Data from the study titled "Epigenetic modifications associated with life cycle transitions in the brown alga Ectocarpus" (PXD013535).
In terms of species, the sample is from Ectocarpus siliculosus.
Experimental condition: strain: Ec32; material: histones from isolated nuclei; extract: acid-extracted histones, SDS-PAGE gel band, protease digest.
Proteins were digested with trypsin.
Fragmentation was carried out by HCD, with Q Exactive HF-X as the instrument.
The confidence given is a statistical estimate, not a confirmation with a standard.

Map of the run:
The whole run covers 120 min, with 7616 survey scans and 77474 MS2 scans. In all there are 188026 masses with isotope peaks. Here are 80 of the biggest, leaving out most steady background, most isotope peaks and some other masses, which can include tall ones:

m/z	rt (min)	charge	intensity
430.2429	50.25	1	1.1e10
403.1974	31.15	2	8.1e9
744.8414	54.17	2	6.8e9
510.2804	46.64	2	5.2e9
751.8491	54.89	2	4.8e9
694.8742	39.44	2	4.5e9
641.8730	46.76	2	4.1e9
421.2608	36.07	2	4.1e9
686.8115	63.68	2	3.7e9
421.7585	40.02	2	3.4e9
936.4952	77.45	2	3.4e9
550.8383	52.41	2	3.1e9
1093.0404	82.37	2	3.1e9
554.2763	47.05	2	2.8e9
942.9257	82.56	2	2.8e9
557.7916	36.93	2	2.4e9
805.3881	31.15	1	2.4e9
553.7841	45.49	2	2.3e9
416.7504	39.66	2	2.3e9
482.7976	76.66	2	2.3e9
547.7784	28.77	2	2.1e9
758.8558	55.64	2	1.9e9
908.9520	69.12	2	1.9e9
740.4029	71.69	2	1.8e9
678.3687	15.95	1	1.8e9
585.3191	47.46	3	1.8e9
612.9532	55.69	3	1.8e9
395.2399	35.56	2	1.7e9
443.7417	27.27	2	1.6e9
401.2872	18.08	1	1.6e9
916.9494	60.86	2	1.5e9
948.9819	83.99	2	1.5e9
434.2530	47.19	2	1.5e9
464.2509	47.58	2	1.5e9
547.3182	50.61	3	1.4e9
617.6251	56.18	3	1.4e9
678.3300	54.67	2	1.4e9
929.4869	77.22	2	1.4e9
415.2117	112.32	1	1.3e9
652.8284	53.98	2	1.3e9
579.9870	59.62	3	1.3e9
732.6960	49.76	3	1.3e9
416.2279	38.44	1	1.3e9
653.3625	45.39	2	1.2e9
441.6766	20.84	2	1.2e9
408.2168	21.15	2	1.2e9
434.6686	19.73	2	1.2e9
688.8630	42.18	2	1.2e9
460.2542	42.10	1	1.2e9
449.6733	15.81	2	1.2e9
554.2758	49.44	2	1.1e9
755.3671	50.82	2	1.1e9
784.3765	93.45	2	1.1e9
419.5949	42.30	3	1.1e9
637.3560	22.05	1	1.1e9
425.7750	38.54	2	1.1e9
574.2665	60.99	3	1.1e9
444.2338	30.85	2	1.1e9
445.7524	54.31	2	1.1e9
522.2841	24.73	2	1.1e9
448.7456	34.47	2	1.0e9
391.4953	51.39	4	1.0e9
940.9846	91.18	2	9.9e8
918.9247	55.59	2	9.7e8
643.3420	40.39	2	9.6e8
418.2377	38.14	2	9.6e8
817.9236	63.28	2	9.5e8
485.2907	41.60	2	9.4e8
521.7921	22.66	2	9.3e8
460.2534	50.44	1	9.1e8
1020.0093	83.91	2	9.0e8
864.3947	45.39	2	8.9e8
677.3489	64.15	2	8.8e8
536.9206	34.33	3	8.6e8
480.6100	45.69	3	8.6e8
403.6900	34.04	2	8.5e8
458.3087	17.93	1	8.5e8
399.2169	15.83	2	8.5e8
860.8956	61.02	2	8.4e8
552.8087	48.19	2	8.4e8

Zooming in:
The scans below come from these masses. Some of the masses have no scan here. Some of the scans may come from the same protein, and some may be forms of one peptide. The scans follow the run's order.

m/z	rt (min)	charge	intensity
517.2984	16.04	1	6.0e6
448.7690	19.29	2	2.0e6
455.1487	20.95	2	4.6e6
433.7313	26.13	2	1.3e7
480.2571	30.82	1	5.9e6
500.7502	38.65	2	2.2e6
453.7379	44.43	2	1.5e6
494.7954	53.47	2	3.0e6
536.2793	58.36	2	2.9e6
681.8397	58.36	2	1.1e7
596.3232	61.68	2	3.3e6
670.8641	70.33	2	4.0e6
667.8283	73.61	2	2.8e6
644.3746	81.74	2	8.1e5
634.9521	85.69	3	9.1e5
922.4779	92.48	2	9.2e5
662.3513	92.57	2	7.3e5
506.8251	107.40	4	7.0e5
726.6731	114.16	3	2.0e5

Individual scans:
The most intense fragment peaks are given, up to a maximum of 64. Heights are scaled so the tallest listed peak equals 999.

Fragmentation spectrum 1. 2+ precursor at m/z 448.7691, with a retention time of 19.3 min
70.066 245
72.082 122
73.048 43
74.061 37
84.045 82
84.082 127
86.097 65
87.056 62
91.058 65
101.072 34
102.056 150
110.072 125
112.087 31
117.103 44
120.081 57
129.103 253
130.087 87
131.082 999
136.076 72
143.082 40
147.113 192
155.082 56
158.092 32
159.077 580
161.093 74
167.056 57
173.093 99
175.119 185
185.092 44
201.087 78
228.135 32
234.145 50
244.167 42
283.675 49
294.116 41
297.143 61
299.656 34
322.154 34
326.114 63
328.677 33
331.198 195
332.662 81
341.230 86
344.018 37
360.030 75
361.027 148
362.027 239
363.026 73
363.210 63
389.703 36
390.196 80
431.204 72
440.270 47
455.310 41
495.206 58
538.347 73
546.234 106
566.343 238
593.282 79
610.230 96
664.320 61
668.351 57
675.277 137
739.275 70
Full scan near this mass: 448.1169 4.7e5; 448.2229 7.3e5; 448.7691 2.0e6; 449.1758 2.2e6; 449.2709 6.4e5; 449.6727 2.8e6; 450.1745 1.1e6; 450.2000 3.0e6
ID: RLAPQPSK
ID confidence: 0.55
Annotation: y1-H2O+ 129.10, imm(P) 70.07, b5+ 566.34, y3+ 331.20, y1+ 147.11, imm(K-NH3) 84.08, y1-NH3+ 130.09, b3+ 341.23, imm(Q-NH3) 84.05, a5+ 538.35, imm(L/I) 86.10, y2+ 234.15, b5++ 283.68, imm(Q) 101.07, imm(R-NH3) 112.09

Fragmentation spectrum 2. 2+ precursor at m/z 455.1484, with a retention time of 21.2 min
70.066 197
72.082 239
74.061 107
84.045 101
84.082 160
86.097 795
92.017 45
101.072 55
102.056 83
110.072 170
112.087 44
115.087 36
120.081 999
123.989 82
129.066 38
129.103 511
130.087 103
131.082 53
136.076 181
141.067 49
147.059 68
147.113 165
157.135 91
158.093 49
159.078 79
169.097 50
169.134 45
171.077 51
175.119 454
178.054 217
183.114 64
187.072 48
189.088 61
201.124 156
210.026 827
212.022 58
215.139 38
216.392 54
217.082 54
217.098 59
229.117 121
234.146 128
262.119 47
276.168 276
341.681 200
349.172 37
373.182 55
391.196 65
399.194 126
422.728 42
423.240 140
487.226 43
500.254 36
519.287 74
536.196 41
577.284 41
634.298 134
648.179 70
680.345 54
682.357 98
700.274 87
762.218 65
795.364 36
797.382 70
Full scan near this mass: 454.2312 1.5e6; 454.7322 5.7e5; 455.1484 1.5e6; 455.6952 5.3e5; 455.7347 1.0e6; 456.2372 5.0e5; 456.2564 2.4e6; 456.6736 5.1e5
ID: unassigned

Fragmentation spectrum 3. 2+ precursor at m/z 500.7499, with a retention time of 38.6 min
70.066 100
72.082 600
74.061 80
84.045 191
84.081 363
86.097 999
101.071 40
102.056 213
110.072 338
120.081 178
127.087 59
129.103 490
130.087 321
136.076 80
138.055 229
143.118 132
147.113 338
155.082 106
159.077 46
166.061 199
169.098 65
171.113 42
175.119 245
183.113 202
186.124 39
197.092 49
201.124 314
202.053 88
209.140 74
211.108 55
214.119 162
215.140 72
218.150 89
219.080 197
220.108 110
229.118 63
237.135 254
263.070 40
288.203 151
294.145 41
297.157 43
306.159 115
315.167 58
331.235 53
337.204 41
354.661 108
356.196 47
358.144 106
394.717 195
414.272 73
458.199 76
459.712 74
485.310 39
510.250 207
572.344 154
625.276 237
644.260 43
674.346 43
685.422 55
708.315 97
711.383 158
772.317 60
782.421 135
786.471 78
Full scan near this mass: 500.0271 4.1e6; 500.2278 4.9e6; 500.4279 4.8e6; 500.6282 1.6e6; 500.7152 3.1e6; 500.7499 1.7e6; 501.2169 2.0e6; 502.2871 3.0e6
ID: AM(ox)APLYYR
ID confidence: 0.40
Annotation: imm(L/I) 86.10, y1+ 175.12, b2+ 219.08, y5+ 711.38, y6+ 782.42, b2-CH4SO+ 155.08, imm(P) 70.07, imm(Y) 136.08, y5++ 356.20
Likely interfering peptide: VNTISAGPLK (2+, m/z 500.30): y1+ 147.11, b2+ 214.12, b3+ 315.17, y4+ 414.27, y5+ 485.31, y6+ 572.34, y7+ 685.42, y8+ 786.47

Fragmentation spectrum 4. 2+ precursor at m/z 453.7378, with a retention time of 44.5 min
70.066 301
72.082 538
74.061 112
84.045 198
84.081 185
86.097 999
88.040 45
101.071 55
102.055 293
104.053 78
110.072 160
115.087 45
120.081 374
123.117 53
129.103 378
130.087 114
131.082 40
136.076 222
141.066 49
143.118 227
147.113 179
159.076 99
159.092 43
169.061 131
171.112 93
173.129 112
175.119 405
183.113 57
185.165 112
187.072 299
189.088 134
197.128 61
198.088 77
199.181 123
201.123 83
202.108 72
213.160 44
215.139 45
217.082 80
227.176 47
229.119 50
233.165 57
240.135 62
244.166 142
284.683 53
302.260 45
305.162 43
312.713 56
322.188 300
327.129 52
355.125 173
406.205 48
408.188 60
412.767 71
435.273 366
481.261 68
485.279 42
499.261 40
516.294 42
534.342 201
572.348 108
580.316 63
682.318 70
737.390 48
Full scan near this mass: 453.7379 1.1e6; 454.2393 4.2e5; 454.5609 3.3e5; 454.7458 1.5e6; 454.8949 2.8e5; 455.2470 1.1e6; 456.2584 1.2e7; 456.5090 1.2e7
ID: EGGEVLFR
ID confidence: 0.99
Annotation: imm(L/I) 86.10, imm(V) 72.08, y1+ 175.12, imm(F) 120.08, y3+ 435.27, y2+ 322.19, b2+ 187.07, a1+ 102.06, y4+ 534.34, imm(E-H2O) 84.05, b4-H2O+ 355.13, b2-H2O+ 169.06, VL-CO internal 185.17, a2+ 159.08, EV-CO internal 201.12, EV internal 229.12, VL internal 213.16, y2-NH3+ 305.16

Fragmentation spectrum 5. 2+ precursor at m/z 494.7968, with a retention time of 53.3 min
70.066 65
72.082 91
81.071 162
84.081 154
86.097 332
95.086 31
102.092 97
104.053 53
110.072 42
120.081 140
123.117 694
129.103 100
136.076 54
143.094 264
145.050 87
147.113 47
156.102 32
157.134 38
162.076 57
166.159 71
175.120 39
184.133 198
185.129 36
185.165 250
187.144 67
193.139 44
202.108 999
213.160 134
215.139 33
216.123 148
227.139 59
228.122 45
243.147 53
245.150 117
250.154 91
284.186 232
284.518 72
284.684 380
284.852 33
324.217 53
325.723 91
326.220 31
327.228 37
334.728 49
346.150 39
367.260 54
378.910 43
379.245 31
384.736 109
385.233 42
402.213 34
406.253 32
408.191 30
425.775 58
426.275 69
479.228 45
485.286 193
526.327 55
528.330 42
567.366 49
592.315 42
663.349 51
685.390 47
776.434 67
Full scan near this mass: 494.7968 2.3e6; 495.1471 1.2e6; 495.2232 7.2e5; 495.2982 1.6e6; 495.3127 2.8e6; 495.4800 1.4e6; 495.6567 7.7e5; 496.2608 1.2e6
ID: LVLAIAC(cam)TK
ID confidence: 0.99
Annotation: imm(L/I) 86.10, a2+ 185.17, imm(K-NH3) 84.08, b2+ 213.16, y1-H2O+ 129.10, imm(V) 72.08, y7+ 776.43, y6+ 663.35, y1+ 147.11, y4+ 479.23, y5+ 592.32, y3+ 408.19

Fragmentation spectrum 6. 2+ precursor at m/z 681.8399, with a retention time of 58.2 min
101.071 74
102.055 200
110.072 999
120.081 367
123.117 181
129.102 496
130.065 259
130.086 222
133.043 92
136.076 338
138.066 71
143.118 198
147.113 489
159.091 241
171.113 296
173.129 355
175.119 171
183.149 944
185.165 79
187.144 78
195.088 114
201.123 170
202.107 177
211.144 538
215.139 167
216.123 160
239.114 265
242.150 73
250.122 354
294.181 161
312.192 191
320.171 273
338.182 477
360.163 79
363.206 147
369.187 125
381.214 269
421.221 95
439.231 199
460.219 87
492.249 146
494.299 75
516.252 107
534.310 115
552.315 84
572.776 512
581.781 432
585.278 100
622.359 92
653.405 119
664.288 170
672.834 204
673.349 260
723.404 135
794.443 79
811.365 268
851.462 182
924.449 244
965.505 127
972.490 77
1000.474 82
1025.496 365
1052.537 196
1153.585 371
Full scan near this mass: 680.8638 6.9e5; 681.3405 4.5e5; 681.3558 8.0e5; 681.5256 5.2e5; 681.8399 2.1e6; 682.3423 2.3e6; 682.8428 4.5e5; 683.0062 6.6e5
ID: no reliable match

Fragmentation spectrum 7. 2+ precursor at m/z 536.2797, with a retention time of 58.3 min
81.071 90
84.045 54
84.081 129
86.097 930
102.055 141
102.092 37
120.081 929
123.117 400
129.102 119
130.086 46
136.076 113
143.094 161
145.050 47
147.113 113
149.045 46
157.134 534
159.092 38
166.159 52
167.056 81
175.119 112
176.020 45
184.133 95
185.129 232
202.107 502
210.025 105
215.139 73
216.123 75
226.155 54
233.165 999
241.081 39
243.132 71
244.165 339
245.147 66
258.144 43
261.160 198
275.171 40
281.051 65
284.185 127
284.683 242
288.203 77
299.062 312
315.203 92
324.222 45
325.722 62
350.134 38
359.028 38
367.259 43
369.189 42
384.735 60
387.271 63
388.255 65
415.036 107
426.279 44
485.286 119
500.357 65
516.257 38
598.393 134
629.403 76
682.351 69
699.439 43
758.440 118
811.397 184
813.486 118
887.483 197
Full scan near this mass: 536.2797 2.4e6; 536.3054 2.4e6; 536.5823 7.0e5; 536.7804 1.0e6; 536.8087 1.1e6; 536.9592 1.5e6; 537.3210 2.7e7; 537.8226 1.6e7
ID: FIEGYFAPK
ID confidence: 0.99
Annotation: a2+ 233.17, imm(L/I) 86.10, imm(F) 120.08, y2+ 244.17, b2+ 261.16, y7+ 811.40, imm(E) 102.06, imm(K-NH3) 84.08, y1-H2O+ 129.10, y1+ 147.11, imm(Y) 136.08, y3+ 315.20, IE-CO internal 215.14, IE internal 243.13, y6+ 682.35, imm(E-H2O) 84.05, y2-H2O+ 226.16, y1-NH3+ 130.09, EGY internal 350.13

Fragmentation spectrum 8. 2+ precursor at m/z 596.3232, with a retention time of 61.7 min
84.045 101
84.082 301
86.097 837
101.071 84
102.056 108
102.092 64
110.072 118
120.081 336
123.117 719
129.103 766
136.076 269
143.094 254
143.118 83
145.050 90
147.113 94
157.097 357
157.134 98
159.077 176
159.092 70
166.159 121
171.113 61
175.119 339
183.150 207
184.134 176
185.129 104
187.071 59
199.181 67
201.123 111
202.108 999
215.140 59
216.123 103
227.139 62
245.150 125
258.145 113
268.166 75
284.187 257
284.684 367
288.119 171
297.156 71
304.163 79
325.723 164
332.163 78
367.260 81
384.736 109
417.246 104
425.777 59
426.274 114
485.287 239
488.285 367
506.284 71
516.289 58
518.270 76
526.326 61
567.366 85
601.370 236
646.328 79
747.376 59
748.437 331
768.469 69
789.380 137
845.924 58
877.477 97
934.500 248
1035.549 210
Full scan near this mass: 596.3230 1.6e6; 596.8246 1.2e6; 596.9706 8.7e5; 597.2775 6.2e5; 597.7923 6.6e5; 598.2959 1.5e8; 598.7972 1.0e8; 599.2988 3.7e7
ID: unknown

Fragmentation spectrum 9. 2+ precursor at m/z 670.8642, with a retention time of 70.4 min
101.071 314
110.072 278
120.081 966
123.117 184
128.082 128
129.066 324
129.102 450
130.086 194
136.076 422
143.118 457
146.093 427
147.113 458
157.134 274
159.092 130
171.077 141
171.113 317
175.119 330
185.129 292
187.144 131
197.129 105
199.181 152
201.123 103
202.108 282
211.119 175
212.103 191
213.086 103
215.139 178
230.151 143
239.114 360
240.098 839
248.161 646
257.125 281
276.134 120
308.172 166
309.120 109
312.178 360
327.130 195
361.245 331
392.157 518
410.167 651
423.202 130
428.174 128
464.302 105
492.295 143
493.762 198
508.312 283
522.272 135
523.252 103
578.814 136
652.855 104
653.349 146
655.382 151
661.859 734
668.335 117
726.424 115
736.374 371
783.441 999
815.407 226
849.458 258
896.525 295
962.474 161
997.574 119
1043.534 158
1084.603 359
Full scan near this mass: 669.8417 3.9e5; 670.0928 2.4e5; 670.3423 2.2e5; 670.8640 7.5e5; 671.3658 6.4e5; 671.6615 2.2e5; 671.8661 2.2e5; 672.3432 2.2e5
ID: QQSTIGAFFLTK
ID confidence: 0.99
Annotation: y7+ 783.44, imm(F) 120.08, b2-NH3+ 240.10, precursor-H2O++ 661.86, y2+ 248.16, y1+ 147.11, IG-CO internal 143.12, y1-H2O+ 129.10, b2-H2O+ 239.11, y10+ 1084.60, y3+ 361.25, GA internal 129.07, IG internal 171.11, a1+ 101.07, y8+ 896.53, y4+ 508.31, b2+ 257.13, b8-H2O+ 815.41, b3-NH3+ 327.13, y1-NH3+ 130.09, TI internal 215.14, b9-H2O+ 962.47, y5+ 655.38, y2-H2O+ 230.15, TI-CO internal 187.14, GAFF internal 423.20, b4-NH3+ 428.17, GAF internal 276.13, y9+ 997.57, b7-H2O+ 668.34, y6+ 726.42, TI-H2O internal 197.13

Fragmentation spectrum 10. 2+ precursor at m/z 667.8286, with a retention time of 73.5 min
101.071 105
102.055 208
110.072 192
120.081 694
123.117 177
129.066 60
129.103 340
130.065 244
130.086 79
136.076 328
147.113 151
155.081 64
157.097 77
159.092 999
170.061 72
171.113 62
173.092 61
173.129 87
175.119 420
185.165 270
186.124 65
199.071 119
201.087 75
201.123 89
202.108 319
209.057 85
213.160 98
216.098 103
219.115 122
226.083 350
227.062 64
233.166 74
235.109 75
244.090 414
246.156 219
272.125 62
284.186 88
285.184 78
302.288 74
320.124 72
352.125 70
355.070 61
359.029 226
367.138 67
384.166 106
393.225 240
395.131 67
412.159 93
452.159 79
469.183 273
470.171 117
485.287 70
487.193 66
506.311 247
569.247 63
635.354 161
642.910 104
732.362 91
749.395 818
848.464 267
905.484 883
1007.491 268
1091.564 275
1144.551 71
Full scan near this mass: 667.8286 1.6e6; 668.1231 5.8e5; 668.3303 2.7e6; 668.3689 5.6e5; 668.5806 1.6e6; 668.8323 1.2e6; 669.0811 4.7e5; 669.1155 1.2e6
ID: ENWGVNELFAR
ID confidence: 0.99
Annotation: imm(W) 159.09, y8+ 905.48, y6+ 749.40, imm(F) 120.08, y1+ 175.12, b2+ 244.09, b2-H2O+ 226.08, GV-CO internal 129.10, y9+ 1091.56, b4-H2O+ 469.18, y7+ 848.46, y4+ 506.31, y3+ 393.23, y2+ 246.16, a1+ 102.06, y5+ 635.35, b4-NH3+ 470.17, a2+ 216.10, b3-H2O+ 412.16, y6-NH3+ 732.36, GV internal 157.10, b4+ 487.19

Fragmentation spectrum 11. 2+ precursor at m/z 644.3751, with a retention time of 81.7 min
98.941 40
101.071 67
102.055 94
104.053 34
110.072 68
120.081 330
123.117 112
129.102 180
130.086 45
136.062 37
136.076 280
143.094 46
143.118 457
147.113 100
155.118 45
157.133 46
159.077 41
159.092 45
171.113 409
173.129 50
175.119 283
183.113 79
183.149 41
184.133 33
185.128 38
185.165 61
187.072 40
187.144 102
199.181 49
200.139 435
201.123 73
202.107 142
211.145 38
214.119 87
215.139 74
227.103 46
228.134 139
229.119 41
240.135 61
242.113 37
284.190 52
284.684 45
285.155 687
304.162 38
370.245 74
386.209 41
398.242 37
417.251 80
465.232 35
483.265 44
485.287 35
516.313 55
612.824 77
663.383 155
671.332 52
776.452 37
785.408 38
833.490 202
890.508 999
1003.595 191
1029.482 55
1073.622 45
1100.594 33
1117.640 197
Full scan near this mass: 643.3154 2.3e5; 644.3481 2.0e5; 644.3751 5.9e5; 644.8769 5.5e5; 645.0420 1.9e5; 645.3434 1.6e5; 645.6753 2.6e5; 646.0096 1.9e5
ID: AVNIGGLFVLER
ID confidence: 0.99
Annotation: y8+ 890.51, b3+ 285.16, a2+ 143.12, NI-CO internal 200.14, b2+ 171.11, imm(F) 120.08, y1+ 175.12, y7+ 833.49, y10+ 1117.64, y9+ 1003.60, y5+ 663.38, NI internal 228.13, imm(E) 102.06, VN internal 214.12, y3+ 417.25, a4+ 370.25, y4+ 516.31, y2+ 304.16, b4+ 398.24

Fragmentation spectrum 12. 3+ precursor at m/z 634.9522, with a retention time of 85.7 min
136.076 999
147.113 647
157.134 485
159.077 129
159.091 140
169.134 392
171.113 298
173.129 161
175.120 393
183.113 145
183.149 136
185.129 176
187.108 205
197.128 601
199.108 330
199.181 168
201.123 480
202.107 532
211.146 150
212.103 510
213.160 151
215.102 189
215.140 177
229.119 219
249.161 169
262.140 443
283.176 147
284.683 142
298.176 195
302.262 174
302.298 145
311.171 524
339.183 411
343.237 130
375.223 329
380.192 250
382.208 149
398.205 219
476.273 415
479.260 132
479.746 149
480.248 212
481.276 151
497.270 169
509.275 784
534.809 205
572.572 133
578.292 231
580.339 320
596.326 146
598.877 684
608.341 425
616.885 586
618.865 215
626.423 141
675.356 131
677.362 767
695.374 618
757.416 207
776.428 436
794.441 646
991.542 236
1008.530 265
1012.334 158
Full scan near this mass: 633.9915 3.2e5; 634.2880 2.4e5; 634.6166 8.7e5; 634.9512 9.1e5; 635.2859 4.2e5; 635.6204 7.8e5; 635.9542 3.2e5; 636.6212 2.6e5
ID: no confident match

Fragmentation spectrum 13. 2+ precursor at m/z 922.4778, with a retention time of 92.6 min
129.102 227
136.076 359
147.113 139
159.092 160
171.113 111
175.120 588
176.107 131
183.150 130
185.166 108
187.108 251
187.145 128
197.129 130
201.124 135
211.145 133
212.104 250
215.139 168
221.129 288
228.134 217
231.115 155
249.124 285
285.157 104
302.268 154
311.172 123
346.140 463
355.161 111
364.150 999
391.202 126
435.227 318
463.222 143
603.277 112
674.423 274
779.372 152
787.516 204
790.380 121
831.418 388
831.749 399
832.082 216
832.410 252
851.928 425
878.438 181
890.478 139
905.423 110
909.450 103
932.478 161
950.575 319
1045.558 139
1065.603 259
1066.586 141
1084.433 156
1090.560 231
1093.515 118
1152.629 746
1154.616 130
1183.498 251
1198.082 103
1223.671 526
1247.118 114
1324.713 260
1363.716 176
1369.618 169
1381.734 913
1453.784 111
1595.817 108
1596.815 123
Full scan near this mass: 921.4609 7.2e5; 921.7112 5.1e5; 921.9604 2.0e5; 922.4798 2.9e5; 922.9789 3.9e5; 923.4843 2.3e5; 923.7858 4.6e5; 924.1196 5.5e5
ID: FTDVGTASDYLSSLLVR
ID confidence: 0.99
Annotation: b3+ 364.15, y13+ 1381.73, y10+ 1152.63, y1+ 175.12, y11+ 1223.67, b3-H2O+ 346.14, imm(Y) 136.08, y8+ 950.58, a4+ 435.23, a2+ 221.13, b2+ 249.12, y6+ 674.42, y12+ 1324.71, y9+ 1065.60, y7+ 787.52, y13-H2O+ 1363.72, b2-H2O+ 231.12, b8+ 779.37, b4+ 463.22, LS internal 201.12, y15+ iso1 1596.82, b6-H2O+ 603.28, y15+ 1595.82

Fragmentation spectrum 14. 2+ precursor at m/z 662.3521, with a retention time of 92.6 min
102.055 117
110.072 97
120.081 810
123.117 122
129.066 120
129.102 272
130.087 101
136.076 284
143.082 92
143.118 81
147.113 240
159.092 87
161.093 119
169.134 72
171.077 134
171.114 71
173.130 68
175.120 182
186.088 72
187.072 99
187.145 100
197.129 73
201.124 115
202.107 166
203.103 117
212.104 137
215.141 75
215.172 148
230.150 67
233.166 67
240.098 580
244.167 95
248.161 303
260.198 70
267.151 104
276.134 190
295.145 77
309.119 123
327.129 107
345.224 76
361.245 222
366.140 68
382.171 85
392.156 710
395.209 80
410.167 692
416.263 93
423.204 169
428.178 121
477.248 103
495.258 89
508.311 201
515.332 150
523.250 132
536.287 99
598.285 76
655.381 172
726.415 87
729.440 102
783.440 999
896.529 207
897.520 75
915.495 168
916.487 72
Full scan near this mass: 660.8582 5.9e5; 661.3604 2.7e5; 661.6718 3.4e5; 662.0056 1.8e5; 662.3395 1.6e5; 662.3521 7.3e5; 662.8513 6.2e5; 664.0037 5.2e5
Against scan 9, this peptide measures about 17.02 Da lighter. Shared peaks include that scan's y1+, y2+, y3+, y4+, y5+, y6+, y7+ and y8+. Shifted by that mass: that scan's b2+ to 240.10.
ID: (pyro)-QQSTIGAFFLTK
ID confidence: 0.99
Annotation: y7+ 783.44, imm(F) 120.08, b4-H2O+ 410.17, b2+ 240.10, y2+ 248.16, y1-H2O+ 129.10, y1+ 147.11, y3+ 361.25, y8+ 896.53, y4+ 508.31, GAF internal 276.13, y5+ 655.38, GAFF internal 423.20, a2+ 212.10, b5-H2O+ 523.25, b3-H2O+ 309.12, b4+ 428.18, GA internal 129.07, b3+ 327.13, FF-CO internal 267.15, y1-NH3+ 130.09, TI-CO internal 187.15, y6+ 726.42, IG-CO internal 143.12, FF internal 295.15, b6+ 598.29, TI internal 215.14, TI-H2O internal 197.13, IG internal 171.11, y2-H2O+ 230.15

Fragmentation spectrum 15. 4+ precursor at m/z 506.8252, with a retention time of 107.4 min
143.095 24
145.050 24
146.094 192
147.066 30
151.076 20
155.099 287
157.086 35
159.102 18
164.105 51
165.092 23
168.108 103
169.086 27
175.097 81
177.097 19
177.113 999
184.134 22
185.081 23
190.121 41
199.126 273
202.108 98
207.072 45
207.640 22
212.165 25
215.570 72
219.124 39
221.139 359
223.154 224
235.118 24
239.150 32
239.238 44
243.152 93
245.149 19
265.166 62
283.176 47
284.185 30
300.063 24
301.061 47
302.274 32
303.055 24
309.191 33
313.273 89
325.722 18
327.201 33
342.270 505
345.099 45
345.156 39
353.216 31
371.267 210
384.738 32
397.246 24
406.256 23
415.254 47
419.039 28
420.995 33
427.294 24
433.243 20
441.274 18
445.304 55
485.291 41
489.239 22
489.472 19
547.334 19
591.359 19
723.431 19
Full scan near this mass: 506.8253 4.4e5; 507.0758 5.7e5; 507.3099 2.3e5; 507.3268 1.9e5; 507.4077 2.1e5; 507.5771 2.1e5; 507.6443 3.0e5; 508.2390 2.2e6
ID: unknown

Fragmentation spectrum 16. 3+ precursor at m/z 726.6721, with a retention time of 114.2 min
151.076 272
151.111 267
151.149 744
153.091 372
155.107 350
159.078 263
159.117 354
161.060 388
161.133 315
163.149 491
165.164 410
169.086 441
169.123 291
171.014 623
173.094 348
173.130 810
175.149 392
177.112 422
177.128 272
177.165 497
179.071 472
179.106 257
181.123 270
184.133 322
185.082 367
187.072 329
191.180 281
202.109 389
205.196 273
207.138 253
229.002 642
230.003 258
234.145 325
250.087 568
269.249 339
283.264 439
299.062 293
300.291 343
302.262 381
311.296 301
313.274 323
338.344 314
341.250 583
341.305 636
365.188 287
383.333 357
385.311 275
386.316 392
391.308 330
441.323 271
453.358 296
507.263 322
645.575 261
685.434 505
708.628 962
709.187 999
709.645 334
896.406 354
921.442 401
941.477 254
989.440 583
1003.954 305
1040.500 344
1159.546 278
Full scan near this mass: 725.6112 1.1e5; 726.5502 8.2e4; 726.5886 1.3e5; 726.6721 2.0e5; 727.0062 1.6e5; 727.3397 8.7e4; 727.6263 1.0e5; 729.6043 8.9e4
ID: unknown

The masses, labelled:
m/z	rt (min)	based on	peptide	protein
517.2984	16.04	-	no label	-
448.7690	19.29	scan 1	RLAPQPSK (uncertain)	EIF2alpha, if the peptide is right
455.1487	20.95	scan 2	no label	-
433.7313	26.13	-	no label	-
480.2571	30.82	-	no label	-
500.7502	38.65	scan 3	AM(ox)APLYYR (only a guess)	Rab50, if the peptide is right
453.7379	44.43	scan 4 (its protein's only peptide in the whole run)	EGGEVLFR	Similar to protein tyrosine phosphatase (D7FIV5) (rests on one peptide)
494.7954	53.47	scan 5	LVLAIAC(cam)TK	Rab50
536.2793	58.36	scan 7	FIEGYFAPK	Rab50
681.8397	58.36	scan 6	no label	-
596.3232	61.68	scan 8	no label	-
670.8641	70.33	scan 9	QQSTIGAFFLTK	Rab50
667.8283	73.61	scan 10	ENWGVNELFAR	Rab50
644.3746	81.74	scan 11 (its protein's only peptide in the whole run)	AVNIGGLFVLER	glucan 1,3-beta-glucosidase (D8LEF5) (rests on one peptide)
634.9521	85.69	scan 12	no label	-
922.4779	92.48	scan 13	FTDVGTASDYLSSLLVR	Kinesin light chain (D7G1G8)
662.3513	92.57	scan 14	(pyro)-QQSTIGAFFLTK	Rab50
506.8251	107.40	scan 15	no label	-
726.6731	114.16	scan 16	no label	-

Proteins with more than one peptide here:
- Scans 5, 7, 9, 10 and 14: 4 peptides of Rab50, RAB family GTPase (Rab50, D8LS40). These scans cover residues 32-52, 120-128 and 160-170 of its 226 residues. Scan 3 may belong here too.